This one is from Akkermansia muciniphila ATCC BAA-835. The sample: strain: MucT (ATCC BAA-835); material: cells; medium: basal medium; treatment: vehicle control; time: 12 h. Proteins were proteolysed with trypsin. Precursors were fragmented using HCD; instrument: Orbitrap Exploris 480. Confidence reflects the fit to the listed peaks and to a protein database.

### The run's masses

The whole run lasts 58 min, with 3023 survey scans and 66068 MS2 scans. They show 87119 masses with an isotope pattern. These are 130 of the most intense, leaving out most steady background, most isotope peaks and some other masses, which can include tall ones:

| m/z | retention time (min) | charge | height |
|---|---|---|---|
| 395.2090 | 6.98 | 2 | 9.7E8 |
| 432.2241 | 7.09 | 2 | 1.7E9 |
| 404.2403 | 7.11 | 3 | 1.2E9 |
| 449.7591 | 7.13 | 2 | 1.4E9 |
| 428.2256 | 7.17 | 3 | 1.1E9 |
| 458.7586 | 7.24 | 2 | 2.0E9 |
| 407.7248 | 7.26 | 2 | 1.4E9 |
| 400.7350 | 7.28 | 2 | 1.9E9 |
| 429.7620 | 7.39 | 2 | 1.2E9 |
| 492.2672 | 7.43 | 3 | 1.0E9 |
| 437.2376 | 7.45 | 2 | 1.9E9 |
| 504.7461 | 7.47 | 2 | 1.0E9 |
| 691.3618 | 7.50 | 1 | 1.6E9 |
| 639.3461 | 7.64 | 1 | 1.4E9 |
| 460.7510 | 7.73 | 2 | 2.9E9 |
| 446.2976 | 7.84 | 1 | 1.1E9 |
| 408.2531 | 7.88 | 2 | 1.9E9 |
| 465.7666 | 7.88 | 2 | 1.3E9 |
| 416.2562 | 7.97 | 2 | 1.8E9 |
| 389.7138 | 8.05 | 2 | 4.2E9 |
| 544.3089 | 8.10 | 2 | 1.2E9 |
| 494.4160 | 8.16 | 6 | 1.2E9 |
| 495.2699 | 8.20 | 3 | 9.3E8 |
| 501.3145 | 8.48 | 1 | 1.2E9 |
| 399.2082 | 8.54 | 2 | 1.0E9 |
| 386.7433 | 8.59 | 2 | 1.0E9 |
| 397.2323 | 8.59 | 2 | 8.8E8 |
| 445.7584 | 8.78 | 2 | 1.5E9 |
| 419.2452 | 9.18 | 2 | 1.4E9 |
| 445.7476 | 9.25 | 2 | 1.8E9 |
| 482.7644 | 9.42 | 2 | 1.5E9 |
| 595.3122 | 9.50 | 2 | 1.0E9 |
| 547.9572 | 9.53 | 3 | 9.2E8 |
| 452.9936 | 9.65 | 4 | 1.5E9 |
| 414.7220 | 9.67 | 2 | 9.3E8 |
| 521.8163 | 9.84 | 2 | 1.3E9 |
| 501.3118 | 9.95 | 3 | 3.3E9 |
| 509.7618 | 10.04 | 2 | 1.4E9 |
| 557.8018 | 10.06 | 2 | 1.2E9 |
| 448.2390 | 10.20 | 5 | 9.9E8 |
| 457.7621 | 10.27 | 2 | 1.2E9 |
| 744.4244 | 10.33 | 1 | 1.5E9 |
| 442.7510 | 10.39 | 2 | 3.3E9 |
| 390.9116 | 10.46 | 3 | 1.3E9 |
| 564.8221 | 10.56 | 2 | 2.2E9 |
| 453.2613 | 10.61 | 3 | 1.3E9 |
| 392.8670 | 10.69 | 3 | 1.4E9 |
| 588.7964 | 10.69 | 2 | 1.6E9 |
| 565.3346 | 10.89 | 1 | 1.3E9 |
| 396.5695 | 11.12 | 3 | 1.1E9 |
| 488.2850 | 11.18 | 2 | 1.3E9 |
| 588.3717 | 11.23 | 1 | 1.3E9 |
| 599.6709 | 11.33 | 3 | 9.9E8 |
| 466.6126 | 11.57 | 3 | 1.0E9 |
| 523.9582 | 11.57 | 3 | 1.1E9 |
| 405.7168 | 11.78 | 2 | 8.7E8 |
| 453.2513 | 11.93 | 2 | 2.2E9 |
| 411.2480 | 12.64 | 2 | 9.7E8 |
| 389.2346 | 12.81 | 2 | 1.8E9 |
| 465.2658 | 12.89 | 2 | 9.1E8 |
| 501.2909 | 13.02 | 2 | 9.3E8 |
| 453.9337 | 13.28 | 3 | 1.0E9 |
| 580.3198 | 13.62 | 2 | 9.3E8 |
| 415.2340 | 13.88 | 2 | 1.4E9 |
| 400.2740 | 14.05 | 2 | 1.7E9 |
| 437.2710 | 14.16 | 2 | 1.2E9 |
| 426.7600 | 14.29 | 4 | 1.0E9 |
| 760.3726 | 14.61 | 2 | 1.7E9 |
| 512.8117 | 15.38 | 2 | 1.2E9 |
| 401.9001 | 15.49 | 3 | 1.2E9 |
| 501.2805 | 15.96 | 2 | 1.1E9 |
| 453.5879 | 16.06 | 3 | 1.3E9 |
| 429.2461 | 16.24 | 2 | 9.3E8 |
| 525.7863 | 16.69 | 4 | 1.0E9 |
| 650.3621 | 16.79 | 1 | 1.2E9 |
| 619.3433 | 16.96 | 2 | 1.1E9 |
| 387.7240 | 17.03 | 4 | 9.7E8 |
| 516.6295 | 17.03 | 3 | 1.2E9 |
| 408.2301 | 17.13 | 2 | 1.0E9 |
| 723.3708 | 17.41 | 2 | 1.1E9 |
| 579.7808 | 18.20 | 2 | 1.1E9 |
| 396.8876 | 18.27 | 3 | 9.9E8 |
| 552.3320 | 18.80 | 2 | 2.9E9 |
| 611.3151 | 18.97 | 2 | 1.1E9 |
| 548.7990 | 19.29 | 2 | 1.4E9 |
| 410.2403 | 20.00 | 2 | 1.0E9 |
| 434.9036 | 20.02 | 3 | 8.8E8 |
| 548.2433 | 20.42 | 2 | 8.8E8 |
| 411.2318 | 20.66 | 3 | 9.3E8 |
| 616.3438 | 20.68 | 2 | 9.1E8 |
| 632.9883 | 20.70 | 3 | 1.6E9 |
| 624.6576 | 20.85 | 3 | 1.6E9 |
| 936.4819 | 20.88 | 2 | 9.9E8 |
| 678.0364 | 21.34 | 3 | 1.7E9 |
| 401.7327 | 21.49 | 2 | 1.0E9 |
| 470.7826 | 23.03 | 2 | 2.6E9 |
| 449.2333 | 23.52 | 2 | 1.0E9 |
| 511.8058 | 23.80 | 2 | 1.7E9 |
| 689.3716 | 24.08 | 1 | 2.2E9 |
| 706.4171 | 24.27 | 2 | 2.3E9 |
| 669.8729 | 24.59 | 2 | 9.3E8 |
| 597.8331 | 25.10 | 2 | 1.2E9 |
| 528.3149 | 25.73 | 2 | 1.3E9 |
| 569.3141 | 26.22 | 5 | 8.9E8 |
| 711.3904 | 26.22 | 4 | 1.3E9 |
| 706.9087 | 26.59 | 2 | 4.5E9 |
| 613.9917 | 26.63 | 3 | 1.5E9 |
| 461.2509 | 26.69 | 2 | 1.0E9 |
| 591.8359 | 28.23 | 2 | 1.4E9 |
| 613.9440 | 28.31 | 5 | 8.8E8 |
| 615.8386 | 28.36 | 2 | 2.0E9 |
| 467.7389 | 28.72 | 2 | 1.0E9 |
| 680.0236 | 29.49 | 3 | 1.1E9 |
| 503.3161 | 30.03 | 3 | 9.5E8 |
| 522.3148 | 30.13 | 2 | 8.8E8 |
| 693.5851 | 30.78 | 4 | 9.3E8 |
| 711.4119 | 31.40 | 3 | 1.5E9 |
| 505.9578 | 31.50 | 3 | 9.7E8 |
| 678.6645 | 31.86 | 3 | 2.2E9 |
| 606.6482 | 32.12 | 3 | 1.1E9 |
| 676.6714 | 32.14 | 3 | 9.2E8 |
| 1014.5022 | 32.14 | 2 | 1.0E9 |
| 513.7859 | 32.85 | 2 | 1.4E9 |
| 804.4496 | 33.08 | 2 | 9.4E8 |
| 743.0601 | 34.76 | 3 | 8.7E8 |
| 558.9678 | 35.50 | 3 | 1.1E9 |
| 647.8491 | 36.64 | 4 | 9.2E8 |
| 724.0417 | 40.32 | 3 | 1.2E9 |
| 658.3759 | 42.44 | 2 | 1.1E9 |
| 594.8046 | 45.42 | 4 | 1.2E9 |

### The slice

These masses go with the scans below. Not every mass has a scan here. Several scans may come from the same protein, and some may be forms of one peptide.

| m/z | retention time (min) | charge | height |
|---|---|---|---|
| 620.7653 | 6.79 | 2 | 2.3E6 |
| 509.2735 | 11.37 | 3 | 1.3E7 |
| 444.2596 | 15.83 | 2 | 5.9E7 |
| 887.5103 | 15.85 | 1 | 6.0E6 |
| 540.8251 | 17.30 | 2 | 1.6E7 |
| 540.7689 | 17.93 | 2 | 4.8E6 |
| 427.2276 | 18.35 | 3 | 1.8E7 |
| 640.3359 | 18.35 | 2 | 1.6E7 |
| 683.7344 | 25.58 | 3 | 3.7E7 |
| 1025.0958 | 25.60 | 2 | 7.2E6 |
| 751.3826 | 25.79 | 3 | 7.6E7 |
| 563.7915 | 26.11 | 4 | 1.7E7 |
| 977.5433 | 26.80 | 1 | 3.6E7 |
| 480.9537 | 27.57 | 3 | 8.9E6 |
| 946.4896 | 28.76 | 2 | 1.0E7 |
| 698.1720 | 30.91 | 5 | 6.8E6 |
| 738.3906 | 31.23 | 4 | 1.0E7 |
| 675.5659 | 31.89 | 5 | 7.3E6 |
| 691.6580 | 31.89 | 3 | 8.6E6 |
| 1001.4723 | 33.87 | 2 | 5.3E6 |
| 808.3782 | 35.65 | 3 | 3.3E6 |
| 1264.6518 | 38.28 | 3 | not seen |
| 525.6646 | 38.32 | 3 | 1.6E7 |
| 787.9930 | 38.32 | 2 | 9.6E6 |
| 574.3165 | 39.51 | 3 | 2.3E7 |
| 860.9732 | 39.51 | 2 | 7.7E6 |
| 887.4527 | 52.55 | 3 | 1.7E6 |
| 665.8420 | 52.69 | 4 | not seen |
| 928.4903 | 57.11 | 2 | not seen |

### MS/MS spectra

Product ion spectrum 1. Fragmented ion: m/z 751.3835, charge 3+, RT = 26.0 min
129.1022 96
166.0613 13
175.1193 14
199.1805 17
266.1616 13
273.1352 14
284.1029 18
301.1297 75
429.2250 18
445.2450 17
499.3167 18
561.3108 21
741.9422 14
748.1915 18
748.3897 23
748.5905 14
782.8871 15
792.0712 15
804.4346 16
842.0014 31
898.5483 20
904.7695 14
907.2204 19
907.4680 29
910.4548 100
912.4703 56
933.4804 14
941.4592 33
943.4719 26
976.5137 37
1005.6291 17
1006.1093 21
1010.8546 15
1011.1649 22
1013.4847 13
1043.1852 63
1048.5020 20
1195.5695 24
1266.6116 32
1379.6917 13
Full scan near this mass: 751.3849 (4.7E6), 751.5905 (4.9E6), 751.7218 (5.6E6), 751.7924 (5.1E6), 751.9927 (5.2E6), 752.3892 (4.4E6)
Proposed sequence: YHKPTFVIAFDESGVGKGSGR [fairly high]
Ions assigned: y1 (175.1193), a2 (273.1352), b2 (301.1297), b3 (429.2250), int PTFV (445.2450), y6 (561.3108), y9 (804.4346), y18^2 (912.4703), y10 (933.4804), y19^2 (976.5137), y11 (1048.5020), y12 (1195.5695), y13 (1266.6116), y14 (1379.6917)

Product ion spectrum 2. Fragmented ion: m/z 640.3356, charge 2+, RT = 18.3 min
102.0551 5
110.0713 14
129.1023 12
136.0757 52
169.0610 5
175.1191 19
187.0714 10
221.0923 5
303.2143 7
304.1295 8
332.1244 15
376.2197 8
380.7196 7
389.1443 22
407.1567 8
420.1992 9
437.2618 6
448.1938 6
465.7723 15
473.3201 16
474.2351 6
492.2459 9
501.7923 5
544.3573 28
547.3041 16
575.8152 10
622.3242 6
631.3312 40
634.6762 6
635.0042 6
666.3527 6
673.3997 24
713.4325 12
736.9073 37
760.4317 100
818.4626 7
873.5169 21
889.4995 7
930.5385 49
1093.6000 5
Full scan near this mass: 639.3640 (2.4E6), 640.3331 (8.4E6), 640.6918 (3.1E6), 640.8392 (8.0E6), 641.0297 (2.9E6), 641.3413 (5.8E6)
Proposed sequence: EGYGLSEAGIKR [high]
Ions assigned: a1 (102.0551), imm(Y) (136.0757), b2-18 (169.0610), y1 (175.1191), b2 (187.0714), int GY (221.0923), y2 (303.2143), b3-18 (332.1244), y7^2 (380.7196), b4-18 (389.1443), b4 (407.1567), y8^2 (437.2618), y9^2 (465.7723), y4 (473.3201), y5 (544.3573), y10^2 (547.3041), y11^2 (575.8152), precursor-18^2 (631.3312), y6 (673.3997), y7 (760.4317), y8 (873.5169), y9 (930.5385), y10 (1093.6000)
Another precursor seems to contribute: RVVKTEPGYATELVTQK/3 at m/z 640.36, with y3 (376.2197), b6 (713.4325), y7 (818.4626), y8 (889.4995)

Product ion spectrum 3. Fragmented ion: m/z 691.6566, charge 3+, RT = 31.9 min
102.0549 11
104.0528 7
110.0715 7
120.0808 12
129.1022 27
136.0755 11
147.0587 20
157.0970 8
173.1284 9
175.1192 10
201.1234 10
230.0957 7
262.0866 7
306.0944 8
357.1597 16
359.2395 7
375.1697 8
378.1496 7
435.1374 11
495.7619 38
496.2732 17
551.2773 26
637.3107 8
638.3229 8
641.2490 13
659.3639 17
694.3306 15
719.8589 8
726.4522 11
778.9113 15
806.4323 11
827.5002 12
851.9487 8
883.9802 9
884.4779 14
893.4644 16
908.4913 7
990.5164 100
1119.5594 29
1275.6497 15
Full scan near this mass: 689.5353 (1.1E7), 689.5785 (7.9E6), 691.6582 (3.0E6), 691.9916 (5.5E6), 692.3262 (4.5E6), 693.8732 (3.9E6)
Proposed sequence: LSC(+71.04)MEYGVEPSFYHLAR [fairly high]
Ions assigned: imm(E) (102.0549), imm(M) (104.0528), imm(H) (110.0715), imm(F) (120.0808), int GV-28 (129.1022), imm(Y) (136.0755), int GV (157.0970), a2 (173.1284), y1 (175.1192), b2 (201.1234), int SC(+71.04) (262.0866), int C(+71.04)M (306.0944), b3-18 (357.1597), y3 (359.2395), b3 (375.1697), int C(+71.04)ME (435.1374), y8^2 (495.7619), y9-18^2 (551.2773), y11^2 (638.3229), y5 (659.3639), y12^2 (719.8589), y6 (806.4323), y7 (893.4644), y8 (990.5164), y9 (1119.5594), y11 (1275.6497)

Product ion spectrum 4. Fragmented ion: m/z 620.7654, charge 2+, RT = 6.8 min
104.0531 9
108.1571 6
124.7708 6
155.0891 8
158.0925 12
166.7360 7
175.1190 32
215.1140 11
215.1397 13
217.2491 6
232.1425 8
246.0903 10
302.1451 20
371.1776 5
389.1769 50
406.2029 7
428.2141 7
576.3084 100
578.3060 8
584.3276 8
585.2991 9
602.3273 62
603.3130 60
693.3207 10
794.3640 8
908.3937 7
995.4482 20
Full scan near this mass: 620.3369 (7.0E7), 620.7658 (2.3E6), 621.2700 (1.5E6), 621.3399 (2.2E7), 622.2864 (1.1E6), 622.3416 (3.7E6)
Proposed sequence: MNSNTSSTGGER [fairly high]
Ions assigned: imm(M) (104.0531), y1-17 (158.0925), y1 (175.1190), b2 (246.0903), y8-17^2 (389.1769), y7 (693.3207), y8 (794.3640), y9 (908.3937), y10 (995.4482)

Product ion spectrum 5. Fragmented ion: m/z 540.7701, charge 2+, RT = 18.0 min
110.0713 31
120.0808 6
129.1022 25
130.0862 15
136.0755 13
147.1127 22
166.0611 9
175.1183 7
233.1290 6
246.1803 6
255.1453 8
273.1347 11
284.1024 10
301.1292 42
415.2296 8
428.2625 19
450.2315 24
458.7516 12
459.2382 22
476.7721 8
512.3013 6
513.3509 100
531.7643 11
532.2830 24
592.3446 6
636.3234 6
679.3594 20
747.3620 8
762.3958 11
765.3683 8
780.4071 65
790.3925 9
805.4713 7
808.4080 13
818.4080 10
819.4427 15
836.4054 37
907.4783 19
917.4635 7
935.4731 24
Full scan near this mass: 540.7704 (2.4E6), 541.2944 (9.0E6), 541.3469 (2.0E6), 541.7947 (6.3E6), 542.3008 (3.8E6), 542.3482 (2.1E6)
Proposed sequence: YHTMLYPR [high]
Ions assigned: imm(H) (110.0713), imm(Y) (136.0755), y1 (175.1183), y2-17 (255.1453), a2 (273.1347), b2 (301.1292), y7-18^2 (450.2315), y7^2 (459.2382), precursor-18^2 (531.7643), y5 (679.3594), y6-18 (762.3958), y6 (780.4071), y7 (917.4635)
Another precursor seems to contribute: EFGRFQAVK/2 at m/z 541.29, with y1 (147.1127), y2 (246.1803), y5 (592.3446), b6 (765.3683), y7 (805.4713), b7 (836.4054), b8 (935.4731)

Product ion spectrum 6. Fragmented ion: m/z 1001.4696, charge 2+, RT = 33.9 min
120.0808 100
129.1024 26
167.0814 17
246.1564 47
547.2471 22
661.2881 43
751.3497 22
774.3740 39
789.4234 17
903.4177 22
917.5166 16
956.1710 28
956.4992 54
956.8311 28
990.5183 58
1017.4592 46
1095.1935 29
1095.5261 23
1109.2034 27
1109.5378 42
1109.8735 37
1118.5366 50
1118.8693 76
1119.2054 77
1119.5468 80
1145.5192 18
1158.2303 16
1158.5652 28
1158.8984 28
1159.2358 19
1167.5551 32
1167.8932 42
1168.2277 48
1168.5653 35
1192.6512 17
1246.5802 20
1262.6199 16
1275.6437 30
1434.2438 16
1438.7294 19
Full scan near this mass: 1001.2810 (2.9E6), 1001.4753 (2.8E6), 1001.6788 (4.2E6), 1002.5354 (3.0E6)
Relative to scan 3, the neutral mass is about 71.02 Da lighter. Recurring here: that scan's y8, y9 and y11.
Proposed sequence: LSCMEYGVEPSFYHLAR [fairly high]
Ions assigned: imm(F) (120.0808), y2 (246.1564), y8 (990.5183), y9 (1119.5468), y11 (1275.6437), y12 (1438.7294)

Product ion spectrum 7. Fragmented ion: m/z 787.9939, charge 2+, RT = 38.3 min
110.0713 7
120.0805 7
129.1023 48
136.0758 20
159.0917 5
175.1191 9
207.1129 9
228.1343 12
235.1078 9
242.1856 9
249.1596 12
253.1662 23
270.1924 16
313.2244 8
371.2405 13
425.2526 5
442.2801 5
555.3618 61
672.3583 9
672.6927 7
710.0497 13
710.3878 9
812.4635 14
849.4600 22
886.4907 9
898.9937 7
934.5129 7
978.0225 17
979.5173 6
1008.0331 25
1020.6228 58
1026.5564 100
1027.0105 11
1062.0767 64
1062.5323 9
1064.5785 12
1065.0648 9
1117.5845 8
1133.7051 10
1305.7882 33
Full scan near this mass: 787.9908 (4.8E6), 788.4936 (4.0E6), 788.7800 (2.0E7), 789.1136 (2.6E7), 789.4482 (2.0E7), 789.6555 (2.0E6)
Proposed sequence: LRPVLAIAADLPLGR [fairly high]
Ions assigned: y1 (175.1191), b2-17 (253.1662), b2 (270.1924), y4-17 (425.2526), y4 (442.2801), y5 (555.3618), y8 (812.4635), b10 (1020.6228), b11 (1133.7051), y13 (1305.7882)

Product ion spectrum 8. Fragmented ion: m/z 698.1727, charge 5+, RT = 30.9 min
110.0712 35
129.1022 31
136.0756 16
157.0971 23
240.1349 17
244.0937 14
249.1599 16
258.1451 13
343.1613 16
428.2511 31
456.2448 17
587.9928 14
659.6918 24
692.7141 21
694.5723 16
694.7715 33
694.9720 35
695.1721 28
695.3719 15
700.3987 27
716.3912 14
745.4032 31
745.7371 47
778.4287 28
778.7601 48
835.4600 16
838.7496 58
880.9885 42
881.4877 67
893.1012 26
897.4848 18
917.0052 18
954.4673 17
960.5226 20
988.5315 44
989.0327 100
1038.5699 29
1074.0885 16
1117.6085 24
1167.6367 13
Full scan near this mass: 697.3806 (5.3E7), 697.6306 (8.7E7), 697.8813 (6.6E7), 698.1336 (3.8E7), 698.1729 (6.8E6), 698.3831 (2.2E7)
Proposed sequence: HTGLKTLTEIAGIRPSDSVNHAGFLNAAHVGFR [low]
Ions assigned: imm(H) (110.0712), b19^3 (659.6918), precursor-18^5 (694.5723), precursor-17^5 (694.7715), precursor-17^5 13C (694.9720), precursor-17^5 13C2 (695.1721), precursor-17^5 13C3 (695.3719), b8-17 (835.4600), b19^2 (989.0327)

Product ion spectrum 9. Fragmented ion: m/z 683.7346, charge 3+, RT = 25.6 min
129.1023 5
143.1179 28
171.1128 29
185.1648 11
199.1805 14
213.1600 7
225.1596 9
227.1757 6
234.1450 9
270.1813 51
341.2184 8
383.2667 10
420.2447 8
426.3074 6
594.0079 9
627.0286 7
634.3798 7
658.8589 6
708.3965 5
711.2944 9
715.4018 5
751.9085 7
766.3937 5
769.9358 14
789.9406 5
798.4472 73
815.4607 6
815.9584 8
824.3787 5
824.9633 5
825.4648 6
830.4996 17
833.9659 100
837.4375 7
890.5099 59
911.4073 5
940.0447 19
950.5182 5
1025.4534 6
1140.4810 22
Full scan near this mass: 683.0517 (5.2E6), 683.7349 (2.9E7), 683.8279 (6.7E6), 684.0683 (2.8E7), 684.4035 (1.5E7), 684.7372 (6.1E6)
Proposed sequence: GIVLAGGSGTRLHPVTLSVSK [fairly high]
Ions assigned: y1-18 (129.1023), a2 (143.1179), b2 (171.1128), int IV-28 (185.1648), int IV (213.1600), y2 (234.1450), b3 (270.1813), int VLAG (341.2184), b4 (383.2667), y4 (420.2447), y18^3 (594.0079), y19^3 (627.0286), y6 (634.3798), y15^2 (769.9358), y16-17^2 (789.9406), y16^2 (798.4472), y17-18^2 (824.9633), y17-18^2 13C (825.4648), y8 (830.4996), y17^2 (833.9659), y18^2 (890.5099), y19^2 (940.0447)
Another precursor seems to contribute: ILDNSIEDYER/2 at m/z 683.83, with b2 (227.1757), y5 (711.2944), y6 (824.3787), y7 (911.4073), y8 (1025.4534), y9 (1140.4810)

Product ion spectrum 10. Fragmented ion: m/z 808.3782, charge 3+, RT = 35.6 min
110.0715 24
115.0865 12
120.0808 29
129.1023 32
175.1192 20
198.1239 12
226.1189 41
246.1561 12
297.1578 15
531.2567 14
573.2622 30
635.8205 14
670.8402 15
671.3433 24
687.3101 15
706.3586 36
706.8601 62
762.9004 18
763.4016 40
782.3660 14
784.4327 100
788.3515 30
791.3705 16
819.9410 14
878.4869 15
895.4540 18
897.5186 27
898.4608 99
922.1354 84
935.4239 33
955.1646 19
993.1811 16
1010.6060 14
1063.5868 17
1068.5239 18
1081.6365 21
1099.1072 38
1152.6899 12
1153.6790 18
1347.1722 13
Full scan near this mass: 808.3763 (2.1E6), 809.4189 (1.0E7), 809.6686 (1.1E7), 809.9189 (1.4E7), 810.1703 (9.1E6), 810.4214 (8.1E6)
Proposed sequence: SDDHLTLLGSQSSFFTNPDDAR [fairly high]
Ions assigned: imm(H) (110.0715), imm(F) (120.0808), y1 (175.1192), y2 (246.1561), y5 (573.2622), y6 (687.3101), b7 (782.3660), y7 (788.3515), b8 (895.4540), y8 (935.4239)

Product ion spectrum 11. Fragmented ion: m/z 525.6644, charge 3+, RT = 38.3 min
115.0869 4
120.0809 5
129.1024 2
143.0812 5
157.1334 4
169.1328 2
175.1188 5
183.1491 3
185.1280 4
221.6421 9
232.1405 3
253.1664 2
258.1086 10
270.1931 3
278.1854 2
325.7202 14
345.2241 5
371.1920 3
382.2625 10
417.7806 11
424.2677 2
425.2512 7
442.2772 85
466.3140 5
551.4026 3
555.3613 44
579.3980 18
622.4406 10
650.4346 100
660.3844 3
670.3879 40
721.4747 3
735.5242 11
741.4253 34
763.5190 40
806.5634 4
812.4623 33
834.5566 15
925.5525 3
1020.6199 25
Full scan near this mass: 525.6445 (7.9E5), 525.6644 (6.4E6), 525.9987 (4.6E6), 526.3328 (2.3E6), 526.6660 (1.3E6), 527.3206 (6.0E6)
The same neutral mass as scan 7, at another charge and at about the same time. Shared peaks include scan 7's b2, b10, y1, y4, y5 and y8.
Proposed sequence: LRPVLAIAADLPLGR [high]
Ions assigned: int AA-28 (115.0869), int AA (143.0812), int LA-28 (157.1334), y1 (175.1188), int LA (185.1280), y4^2 (221.6421), y2 (232.1405), b2-17 (253.1664), int AAD (258.1086), b2 (270.1931), y5^2 (278.1854), b6^2 (325.7202), y3 (345.2241), int IAAD (371.1920), b7^2 (382.2625), b8^2 (417.7806), y4-18 (424.2677), y4-17 (425.2512), y4 (442.2772), b4 (466.3140), a5 (551.4026), y5 (555.3613), b5 (579.3980), a6 (622.4406), b6 (650.4346), y6 (670.3879), a7 (735.5242), y7 (741.4253), b7 (763.5190), a8 (806.5634), y8 (812.4623), b8 (834.5566), y9 (925.5525), b10 (1020.6199)

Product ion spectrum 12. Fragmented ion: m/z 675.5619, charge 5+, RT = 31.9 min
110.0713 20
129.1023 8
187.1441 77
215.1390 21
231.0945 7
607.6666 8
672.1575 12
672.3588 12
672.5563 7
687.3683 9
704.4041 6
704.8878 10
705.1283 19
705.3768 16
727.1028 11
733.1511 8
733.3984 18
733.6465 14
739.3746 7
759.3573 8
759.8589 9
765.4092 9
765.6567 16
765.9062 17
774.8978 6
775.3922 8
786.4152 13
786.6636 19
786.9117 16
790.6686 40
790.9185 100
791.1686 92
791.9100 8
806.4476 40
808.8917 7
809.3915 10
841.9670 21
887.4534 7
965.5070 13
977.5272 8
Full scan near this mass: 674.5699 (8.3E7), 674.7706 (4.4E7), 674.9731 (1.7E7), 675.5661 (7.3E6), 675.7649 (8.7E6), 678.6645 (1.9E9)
Proposed sequence: TLTEIAGIRPSDSVNHAGFLNAAHVGFRIGPR [low]
Ions assigned: imm(H) (110.0713), a2 (187.1441), b2 (215.1390), precursor-17^5 (672.1575), precursor-17^5 13C (672.3588), precursor-17^5 13C2 (672.5563), y13^2 (704.4041), y15^2 (806.4476), y16^2 (841.9670)

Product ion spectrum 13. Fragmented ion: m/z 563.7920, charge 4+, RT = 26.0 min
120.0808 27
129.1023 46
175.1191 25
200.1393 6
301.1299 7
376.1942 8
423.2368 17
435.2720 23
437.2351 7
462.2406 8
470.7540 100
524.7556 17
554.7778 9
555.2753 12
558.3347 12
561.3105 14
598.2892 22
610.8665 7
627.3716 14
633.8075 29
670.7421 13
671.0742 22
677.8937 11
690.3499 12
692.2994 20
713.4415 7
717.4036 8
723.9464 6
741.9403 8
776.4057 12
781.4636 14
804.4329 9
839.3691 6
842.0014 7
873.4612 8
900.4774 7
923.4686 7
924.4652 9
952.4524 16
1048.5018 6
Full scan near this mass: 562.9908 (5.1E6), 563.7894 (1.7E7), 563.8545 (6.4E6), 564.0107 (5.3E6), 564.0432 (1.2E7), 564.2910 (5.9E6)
The same neutral mass as scan 1, in a different charge state and at about the same time. Shared peaks include scan 1's b2, y1, y6, y9 and y11.
Proposed sequence: YHKPTFVIAFDESGVGKGSGR [high]
Ions assigned: imm(F) (120.0808), y1 (175.1191), b2 (301.1299), y4 (376.1942), b7^2 (437.2351), y11^2 (524.7556), y6 (561.3105), y12^2 (598.2892), y13^2 (633.8075), y14^2 (690.3499), y8 (717.4036), y9 (804.4329), b7 (873.4612), y11 (1048.5018)

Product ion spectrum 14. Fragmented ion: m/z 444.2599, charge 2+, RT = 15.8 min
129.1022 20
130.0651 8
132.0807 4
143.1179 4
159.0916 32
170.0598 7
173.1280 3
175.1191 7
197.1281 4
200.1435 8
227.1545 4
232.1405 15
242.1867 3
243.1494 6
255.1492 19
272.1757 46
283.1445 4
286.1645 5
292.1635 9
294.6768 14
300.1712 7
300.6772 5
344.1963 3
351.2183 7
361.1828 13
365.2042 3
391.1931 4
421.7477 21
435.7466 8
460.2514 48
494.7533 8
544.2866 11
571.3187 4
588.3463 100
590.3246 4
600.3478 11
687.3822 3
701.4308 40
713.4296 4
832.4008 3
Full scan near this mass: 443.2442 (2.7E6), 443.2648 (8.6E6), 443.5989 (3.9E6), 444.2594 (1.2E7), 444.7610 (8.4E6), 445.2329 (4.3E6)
Proposed sequence: WLKVEGR [high]
Ions assigned: imm(W) (159.0916), y1 (175.1191), y2 (232.1405), int LK (242.1867), a2 (272.1757), y5-17^2 (286.1645), y5^2 (294.6768), b2 (300.1712), y6^2 (351.2183), y3 (361.1828), precursor-17^2 (435.7466), y4 (460.2514), y5-17 (571.3187), y5 (588.3463), y6 (701.4308)

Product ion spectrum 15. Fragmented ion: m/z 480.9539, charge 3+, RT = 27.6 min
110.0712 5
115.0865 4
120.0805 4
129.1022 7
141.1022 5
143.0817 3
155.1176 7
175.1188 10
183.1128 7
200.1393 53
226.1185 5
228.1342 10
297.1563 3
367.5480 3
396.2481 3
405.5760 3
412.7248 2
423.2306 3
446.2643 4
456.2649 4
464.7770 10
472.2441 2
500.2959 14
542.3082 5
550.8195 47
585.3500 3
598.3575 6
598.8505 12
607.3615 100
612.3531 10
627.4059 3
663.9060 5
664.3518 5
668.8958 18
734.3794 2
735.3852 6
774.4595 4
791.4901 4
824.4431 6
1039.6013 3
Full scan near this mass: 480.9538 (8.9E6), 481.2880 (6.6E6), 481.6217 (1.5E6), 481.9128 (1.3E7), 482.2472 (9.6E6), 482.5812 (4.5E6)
Proposed sequence: NILTAHFLTVRR [high]
Ions assigned: imm(H) (110.0712), imm(F) (120.0805), y1 (175.1188), a2 (200.1393), b2 (228.1342), y9^3 (367.5480), y6^2 (396.2481), y7-17^2 (456.2649), y7^2 (464.7770), y8^2 (500.2959), y9-17^2 (542.3082), y9^2 (550.8195), y10-18^2 (598.3575), y10-17^2 (598.8505), y10^2 (607.3615), y11^2 (663.9060), y6-17 (774.4595), y6 (791.4901)

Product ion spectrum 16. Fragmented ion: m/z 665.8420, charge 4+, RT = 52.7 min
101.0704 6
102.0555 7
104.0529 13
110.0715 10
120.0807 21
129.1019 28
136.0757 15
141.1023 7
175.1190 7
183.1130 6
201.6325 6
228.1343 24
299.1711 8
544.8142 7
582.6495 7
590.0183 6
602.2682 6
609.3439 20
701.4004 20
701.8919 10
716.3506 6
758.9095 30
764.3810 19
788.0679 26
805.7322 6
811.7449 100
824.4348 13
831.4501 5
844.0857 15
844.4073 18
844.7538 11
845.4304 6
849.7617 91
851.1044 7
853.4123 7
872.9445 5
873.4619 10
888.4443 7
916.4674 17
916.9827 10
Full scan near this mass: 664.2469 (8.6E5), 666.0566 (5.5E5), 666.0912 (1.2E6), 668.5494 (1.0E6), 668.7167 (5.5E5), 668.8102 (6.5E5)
Proposed sequence: INAAGRMDSPMDALELLLTMDARR [high]
Ions assigned: imm(E) (102.0555), imm(M) (104.0529), y1 (175.1190), y3^2 (201.6325), b2 (228.1343), b3 (299.1711), y9^2 (544.8142), y10^2 (609.3439), y12^2 (701.4004), y13^2 (758.9095), y20^3 (764.3810), y21^3 (788.0679), y22^3 (811.7449), y14^2 (824.4348), y7-17 (845.4304), y23^3 (849.7617), y15^2 (872.9445), y16^2 (916.4674)

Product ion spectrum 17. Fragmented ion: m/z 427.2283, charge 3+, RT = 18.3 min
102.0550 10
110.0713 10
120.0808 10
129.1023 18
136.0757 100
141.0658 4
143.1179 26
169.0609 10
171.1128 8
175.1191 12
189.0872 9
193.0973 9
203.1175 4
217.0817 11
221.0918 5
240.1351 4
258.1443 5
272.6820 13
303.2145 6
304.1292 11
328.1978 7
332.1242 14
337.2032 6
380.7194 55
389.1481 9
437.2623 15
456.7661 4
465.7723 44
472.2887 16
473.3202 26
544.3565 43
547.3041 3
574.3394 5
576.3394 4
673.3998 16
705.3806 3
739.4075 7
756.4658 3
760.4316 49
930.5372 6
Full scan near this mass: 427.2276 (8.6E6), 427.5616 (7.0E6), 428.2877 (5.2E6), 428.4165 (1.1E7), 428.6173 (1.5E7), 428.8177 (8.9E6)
The same neutral mass as scan 2, at another charge and at about the same time. The peaks in common include that scan's y5, y6, y7, y7^2, y8^2, y9, y9^2 and y10^2.
Proposed sequence: EGYGLSEAGIKR [high]
Ions assigned: a1 (102.0550), imm(Y) (136.0757), int GL-28 (143.1179), b2-18 (169.0609), int GL (171.1128), y1 (175.1191), int SE-28 (189.0872), int GY-28 (193.0973), int SE (217.0817), int GY (221.0918), int GLS-18 (240.1351), int GLS (258.1443), y5^2 (272.6820), y2 (303.2145), y6-18^2 (328.1978), b3-18 (332.1242), y6^2 (337.2032), y7^2 (380.7194), b4-18 (389.1481), y8^2 (437.2623), y9-18^2 (456.7661), y9^2 (465.7723), y4 (473.3202), y5 (544.3565), y10^2 (547.3041), y6 (673.3998), y7 (760.4316), y9 (930.5372)

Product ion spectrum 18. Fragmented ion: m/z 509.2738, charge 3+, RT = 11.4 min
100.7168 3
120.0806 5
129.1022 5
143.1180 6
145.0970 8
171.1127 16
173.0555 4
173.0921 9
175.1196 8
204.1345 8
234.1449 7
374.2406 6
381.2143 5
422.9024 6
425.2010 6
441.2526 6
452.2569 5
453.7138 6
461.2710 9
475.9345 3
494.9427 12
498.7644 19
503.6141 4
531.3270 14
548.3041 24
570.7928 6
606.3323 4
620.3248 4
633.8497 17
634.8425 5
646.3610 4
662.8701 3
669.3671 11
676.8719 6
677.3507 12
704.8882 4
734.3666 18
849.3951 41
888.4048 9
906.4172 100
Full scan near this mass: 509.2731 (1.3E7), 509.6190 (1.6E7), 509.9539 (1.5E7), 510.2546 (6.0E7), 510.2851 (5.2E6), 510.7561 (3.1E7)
Proposed sequence: not identified

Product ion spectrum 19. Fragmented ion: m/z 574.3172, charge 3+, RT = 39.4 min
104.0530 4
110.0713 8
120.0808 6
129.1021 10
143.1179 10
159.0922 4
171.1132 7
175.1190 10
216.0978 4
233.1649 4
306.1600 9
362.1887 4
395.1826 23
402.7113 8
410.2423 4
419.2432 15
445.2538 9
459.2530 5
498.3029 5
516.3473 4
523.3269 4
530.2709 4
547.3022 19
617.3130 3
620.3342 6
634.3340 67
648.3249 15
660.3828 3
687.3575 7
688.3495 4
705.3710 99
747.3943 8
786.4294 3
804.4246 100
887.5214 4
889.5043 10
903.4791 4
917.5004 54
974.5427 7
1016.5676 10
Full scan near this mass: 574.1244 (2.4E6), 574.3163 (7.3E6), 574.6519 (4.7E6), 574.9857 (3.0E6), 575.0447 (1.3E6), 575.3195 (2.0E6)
Proposed sequence: AWHPGVVGIVASQLMR [high]
Ions assigned: imm(M) (104.0530), imm(H) (110.0713), int GI-28 (143.1179), imm(W) (159.0922), int GI (171.1132), y1 (175.1190), int SQ (216.0978), y2 (306.1600), b3 (395.1826), b8^2 (402.7113), int PGVVG (410.2423), y3 (419.2432), b9^2 (459.2530), int PGVVGI (523.3269), y4-17 (530.2709), y4 (547.3022), y5-17 (617.3130), a6 (620.3342), y5 (634.3340), b6 (648.3249), y6-18 (687.3575), y6-17 (688.3495), y6 (705.3710), b7 (747.3943), y7-18 (786.4294), a9 (889.5043), b9 (917.5004), y9 (974.5427), b10 (1016.5676)

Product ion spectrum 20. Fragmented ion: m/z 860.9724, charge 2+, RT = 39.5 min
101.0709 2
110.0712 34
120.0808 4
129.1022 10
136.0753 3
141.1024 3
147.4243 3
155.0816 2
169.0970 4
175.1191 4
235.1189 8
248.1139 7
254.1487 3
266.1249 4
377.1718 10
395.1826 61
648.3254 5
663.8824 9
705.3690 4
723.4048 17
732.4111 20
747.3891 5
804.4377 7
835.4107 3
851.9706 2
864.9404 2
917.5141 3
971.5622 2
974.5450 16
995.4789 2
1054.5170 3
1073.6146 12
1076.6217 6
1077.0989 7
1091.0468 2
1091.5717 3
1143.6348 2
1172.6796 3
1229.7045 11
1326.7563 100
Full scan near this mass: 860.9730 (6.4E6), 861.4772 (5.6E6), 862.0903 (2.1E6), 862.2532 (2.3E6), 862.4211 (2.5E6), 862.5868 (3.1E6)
Same neutral mass as scan 19, in a different charge state and at about the same time. The peaks in common include that scan's b3, b6, b7, y1, y6 and y9.
Proposed sequence: AWHPGVVGIVASQLMR [high]
Ions assigned: imm(Q) (101.0709), imm(H) (110.0712), int PG (155.0816), y1 (175.1191), int HP (235.1189), int PGV (254.1487), b3-18 (377.1718), b3 (395.1826), b6 (648.3254), y13^2 (663.8824), y6 (705.3690), y14-18^2 (723.4048), y14^2 (732.4111), b7 (747.3891), y7 (804.4377), precursor-18^2 (851.9706), y9 (974.5450), y10 (1073.6146), y11 (1172.6796), y12 (1229.7045), y13 (1326.7563)

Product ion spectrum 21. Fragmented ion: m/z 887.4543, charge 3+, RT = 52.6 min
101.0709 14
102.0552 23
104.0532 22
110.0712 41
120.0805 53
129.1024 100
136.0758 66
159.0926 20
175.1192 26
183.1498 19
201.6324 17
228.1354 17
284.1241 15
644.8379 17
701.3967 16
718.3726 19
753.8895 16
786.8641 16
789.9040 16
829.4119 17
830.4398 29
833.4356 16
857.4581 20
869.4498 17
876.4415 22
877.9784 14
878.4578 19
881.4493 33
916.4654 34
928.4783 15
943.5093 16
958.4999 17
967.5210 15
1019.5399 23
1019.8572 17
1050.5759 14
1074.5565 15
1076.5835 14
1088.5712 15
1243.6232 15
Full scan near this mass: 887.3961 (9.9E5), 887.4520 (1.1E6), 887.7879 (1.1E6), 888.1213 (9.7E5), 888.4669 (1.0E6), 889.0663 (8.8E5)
Same neutral mass as scan 16, in a different charge state and at about the same time. Shared peaks include that scan's b2, y1, y3^2, y12^2 and y16^2.
Proposed sequence: INAAGRMDSPMDALELLLTMDARR [fairly high]
Ions assigned: imm(E) (102.0552), imm(M) (104.0532), y1 (175.1192), y3^2 (201.6324), b2 (228.1354), y12^2 (701.3967), b15^2 (786.8641), b8 (829.4119), precursor-18^3 (881.4493), y16^2 (916.4654), y8-17 (958.4999), b23^2 (1243.6232)

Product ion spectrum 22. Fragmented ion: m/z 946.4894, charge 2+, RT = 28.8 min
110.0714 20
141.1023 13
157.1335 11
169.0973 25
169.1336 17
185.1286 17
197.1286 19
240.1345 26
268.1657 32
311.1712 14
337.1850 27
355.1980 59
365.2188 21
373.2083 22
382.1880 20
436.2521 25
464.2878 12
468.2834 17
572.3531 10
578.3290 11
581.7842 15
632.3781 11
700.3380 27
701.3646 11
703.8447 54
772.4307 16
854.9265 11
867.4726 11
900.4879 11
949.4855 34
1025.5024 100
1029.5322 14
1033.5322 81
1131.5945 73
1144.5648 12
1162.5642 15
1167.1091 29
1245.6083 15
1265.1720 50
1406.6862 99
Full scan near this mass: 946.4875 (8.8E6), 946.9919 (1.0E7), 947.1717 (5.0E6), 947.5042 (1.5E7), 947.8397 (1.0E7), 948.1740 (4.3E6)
Proposed sequence: AISTIPFHPLDAENNPR [fairly high]
Ions assigned: imm(H) (110.0714), a2 (157.1335), b2 (185.1286), b4-18 (355.1980), b4 (373.2083), int PFH (382.1880), b5-18 (468.2834), y10^2 (581.7842), y6 (700.3380), y12^2 (703.8447), b8 (867.4726), y9 (1025.5024), y10 (1162.5642), y12 (1406.6862)
Another precursor seems to contribute: AAPAPVAPVPAPAKNELTDEQAEAIAAAR/3 at m/z 947.17, with b3 (240.1345), b4 (311.1712), y6 (572.3531), b7 (578.3290), y8 (772.4307), y9 (900.4879), y10 (1029.5322), y11 (1144.5648), y12 (1245.6083)

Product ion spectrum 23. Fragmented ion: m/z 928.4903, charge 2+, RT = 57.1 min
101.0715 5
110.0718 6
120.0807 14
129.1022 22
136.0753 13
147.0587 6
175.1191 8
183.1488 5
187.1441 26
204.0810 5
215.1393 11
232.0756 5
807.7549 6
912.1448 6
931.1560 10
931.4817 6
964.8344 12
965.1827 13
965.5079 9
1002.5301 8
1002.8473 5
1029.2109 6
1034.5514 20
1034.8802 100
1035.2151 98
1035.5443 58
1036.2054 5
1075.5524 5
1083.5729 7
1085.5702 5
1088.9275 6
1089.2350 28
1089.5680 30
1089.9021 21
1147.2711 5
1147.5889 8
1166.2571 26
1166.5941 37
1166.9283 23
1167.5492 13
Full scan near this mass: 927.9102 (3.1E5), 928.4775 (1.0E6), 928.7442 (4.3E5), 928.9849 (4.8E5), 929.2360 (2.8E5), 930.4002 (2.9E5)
Proposed sequence: no reliable match

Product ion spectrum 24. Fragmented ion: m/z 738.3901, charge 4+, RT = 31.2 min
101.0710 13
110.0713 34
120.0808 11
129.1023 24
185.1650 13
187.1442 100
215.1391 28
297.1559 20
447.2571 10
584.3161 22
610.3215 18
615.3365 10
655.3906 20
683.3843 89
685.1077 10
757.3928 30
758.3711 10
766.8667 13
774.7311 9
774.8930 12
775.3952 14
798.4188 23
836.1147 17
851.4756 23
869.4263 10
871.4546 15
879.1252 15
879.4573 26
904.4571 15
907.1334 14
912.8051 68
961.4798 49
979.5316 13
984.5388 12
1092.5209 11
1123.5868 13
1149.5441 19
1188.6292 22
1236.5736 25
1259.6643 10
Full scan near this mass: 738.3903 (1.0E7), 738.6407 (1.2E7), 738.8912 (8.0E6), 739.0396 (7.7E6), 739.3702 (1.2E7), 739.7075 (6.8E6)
Proposed sequence: TLTEIAGIRPSDSVNHAGFLNAAHVGFR [fairly high]
Ions assigned: imm(H) (110.0713), imm(F) (120.0808), a2 (187.1442), b2 (215.1391), y5 (615.3365), y22^3 (774.7311), y23^3 (798.4188), y24^3 (836.1147), y8 (871.4546), y25^3 (879.1252), y25^3 13C (879.4573), y26^3 (912.8051), y9 (984.5388), y11 (1188.6292), y12 (1259.6643)
Another precursor seems to contribute: LRADQVPAQSGMGFFYTGAAK/3 at m/z 739.04, with y5 (447.2571), b5 (584.3161), y6 (610.3215), b6 (683.3843), y7 (757.3928), b8 (851.4756), y8 (904.4571), y9 (961.4798), b9 (979.5316), y10 (1092.5209), b11 (1123.5868), y11 (1149.5441), y12 (1236.5736)

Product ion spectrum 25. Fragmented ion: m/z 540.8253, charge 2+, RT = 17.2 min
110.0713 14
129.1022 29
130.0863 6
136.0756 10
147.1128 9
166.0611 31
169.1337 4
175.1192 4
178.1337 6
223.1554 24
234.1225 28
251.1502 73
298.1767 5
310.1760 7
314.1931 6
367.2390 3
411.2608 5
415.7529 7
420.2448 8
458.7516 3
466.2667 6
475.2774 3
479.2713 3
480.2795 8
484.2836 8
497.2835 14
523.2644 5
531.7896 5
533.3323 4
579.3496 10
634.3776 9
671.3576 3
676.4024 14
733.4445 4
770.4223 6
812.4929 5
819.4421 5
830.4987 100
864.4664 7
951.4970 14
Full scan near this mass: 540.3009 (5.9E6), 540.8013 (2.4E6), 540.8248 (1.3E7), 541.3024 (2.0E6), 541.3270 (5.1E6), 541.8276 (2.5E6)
Relative to scan 9, the neutral mass is about 968.55 Da lighter. The peaks in common include scan 9's y4, y6 and y8.
Proposed sequence: LHPVTLSVSK [high]
Ions assigned: imm(H) (110.0713), y1-18 (129.1022), y1-17 (130.0863), y1 (147.1128), a2 (223.1554), b2 (251.1502), int PVT (298.1767), int PVTL (411.2608), y8^2 (415.7529), y4 (420.2448), y9-18^2 (475.2774), y9^2 (484.2836), y5 (533.3323), y6 (634.3776), y7 (733.4445), y8-18 (812.4929), y8 (830.4987)
Another precursor seems to contribute: KSGMPLGVYK/2 at m/z 540.30, with y2 (310.1760), y4 (466.2667), y5 (579.3496), b7 (671.3576), y6 (676.4024), b8 (770.4223), y8 (864.4664), y9 (951.4970)

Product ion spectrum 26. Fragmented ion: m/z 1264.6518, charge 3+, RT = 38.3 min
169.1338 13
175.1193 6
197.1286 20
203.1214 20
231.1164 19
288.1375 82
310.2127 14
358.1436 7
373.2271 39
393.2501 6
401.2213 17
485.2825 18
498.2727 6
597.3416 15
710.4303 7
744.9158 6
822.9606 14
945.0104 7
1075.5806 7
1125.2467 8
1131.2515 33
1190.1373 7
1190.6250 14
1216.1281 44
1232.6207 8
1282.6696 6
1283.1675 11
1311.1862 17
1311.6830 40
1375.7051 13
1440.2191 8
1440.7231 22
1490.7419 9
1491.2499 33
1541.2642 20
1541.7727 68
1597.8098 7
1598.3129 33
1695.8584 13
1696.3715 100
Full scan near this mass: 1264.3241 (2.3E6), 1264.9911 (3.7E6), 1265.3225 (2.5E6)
Proposed sequence: VMGLPVITTEEGGQTQYVQDGVSGYIVPVRNSAAVR isolated at M+1 [very low] / VMGLPVITTEEGGQTQ(+0.98)YVQDGVSGYIVPVRNSAAVR [very low] / VMGLPVITTEEGGQTQYVQ(+0.98)DGVSGYIVPVRNSAAVR [very low] / VMGLPVITTEEGGQ(+0.98)TQYVQDGVSGYIVPVRNSAAVR [very low]
Ions assigned (top candidate): y1 (175.1193), a2 (203.1214), b2 (231.1164), b3 (288.1375), int LPV (310.2127), a4 (373.2271), b4 (401.2213), y9^2 (485.2825), b5 (498.2727), b6 (597.3416), b7 (710.4303), y14^2 (744.9158), y16^2 (822.9606), y20^2 (1075.5806), y22^2 (1190.1373), y24^2 (1282.6696), y24^2 13C (1283.1675), y25^2 (1311.1862), y25^2 13C (1311.6830), y26^2 (1375.7051), y27^2 (1440.2191), y27^2 13C (1440.7231), y28^2 (1490.7419), y28^2 13C (1491.2499), y29^2 (1541.2642), y29^2 13C (1541.7727), y30^2 (1597.8098), y30^2 13C (1598.3129), y32^2 (1695.8584), y32^2 13C (1696.3715)

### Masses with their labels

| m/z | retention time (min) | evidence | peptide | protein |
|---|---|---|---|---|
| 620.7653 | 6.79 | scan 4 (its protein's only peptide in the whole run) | MNSNTSSTGGER | Uncharacterized protein (B2UN78) (rests on one peptide) |
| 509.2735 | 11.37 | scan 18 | not assigned | - |
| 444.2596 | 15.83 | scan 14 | WLKVEGR | queF |
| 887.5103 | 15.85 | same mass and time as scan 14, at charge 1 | WLKVEGR | queF |
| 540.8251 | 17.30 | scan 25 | LHPVTLSVSK | Glucose-1-phosphate thymidylyltransferase (B2UMA3) |
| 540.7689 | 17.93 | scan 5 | YHTMLYPR | Glycosyl transferase group 1 (B2UPJ8) |
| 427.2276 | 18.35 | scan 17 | EGYGLSEAGIKR | Single-stranded-DNA-specific exonuclease RecJ (B2ULA8) |
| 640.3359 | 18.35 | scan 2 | EGYGLSEAGIKR | Single-stranded-DNA-specific exonuclease RecJ (B2ULA8) |
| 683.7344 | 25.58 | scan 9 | GIVLAGGSGTRLHPVTLSVSK | Glucose-1-phosphate thymidylyltransferase (B2UMA3) |
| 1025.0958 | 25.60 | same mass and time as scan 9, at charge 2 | GIVLAGGSGTRLHPVTLSVSK | Glucose-1-phosphate thymidylyltransferase (B2UMA3) |
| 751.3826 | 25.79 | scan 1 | YHKPTFVIAFDESGVGKGSGR | Single-stranded-DNA-specific exonuclease RecJ (B2ULA8) |
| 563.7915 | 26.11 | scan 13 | YHKPTFVIAFDESGVGKGSGR | Single-stranded-DNA-specific exonuclease RecJ (B2ULA8) |
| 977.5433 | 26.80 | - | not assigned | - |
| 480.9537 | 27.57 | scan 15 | NILTAHFLTVRR | Glycosyl transferase group 1 (B2UPJ8) |
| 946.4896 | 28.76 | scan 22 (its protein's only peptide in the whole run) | AISTIPFHPLDAENNPR | PA14 domain-containing protein (B2UKP3) (rests on one peptide) |
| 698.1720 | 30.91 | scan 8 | HTGLKTLTEIAGIRPSDSVNHAGFLNAAHVGFR (uncertain) | Single-stranded-DNA-specific exonuclease RecJ (B2ULA8), if the peptide is right |
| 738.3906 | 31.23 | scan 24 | TLTEIAGIRPSDSVNHAGFLNAAHVGFR | Single-stranded-DNA-specific exonuclease RecJ (B2ULA8) |
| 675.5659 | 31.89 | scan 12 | TLTEIAGIRPSDSVNHAGFLNAAHVGFRIGPR (uncertain) | Single-stranded-DNA-specific exonuclease RecJ (B2ULA8), if the peptide is right |
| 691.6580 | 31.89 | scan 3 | LSC(+71.04)MEYGVEPSFYHLAR | Glycosyl transferase group 1 (B2UPJ8) |
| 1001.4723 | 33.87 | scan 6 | LSCMEYGVEPSFYHLAR | Glycosyl transferase group 1 (B2UPJ8) |
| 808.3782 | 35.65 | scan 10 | SDDHLTLLGSQSSFFTNPDDAR | queF |
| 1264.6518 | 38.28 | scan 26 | VMGLPVITTEEGGQTQYVQDGVSGYIVPVRNSAAVR isolated at M+1 (only a guess) | Glycosyl transferase group 1 (B2UPJ8), if the peptide is right |
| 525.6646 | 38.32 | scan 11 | LRPVLAIAADLPLGR | Glycosyl transferase group 1 (B2UPJ8) |
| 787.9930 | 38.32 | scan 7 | LRPVLAIAADLPLGR | Glycosyl transferase group 1 (B2UPJ8) |
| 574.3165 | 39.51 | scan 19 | AWHPGVVGIVASQLMR | Single-stranded-DNA-specific exonuclease RecJ (B2ULA8) |
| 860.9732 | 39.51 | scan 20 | AWHPGVVGIVASQLMR | Single-stranded-DNA-specific exonuclease RecJ (B2ULA8) |
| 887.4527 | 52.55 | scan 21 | INAAGRMDSPMDALELLLTMDARR | Single-stranded-DNA-specific exonuclease RecJ (B2ULA8) |
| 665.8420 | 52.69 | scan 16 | INAAGRMDSPMDALELLLTMDARR | Single-stranded-DNA-specific exonuclease RecJ (B2ULA8) |
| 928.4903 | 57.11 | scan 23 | not assigned | - |

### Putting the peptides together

- Scans 1, 2, 13, 16, 17, 19, 20, 21 and 24: 5 peptides of Single-stranded-DNA-specific exonuclease RecJ (Amuc_0051, B2ULA8). These scans cover residues 121-132, 267-294, 299-322, 370-385 and 387-407 of its 579 residues. Scans 8 and 12 may belong here too.
- Scans 3, 5, 6, 7, 11 and 15: 4 peptides of Glycosyl transferase group 1 (Amuc_0638, B2UPJ8). These scans cover residues 6-20, 84-95, 186-202 and 374-381 of its 381 residues. Scan 26 may belong here too.
- Scans 9 and 25: 2 peptides of Glucose-1-phosphate thymidylyltransferase (Amuc_0208, B2UMA3). These scans cover residues 3-23 of its 287 residues.
- Scans 10 and 14: 2 peptides of NADPH-dependent 7-cyano-7-deazaguanine reductase (queF, B2UN89). These scans cover residues 2-23 and 108-114 of its 136 residues.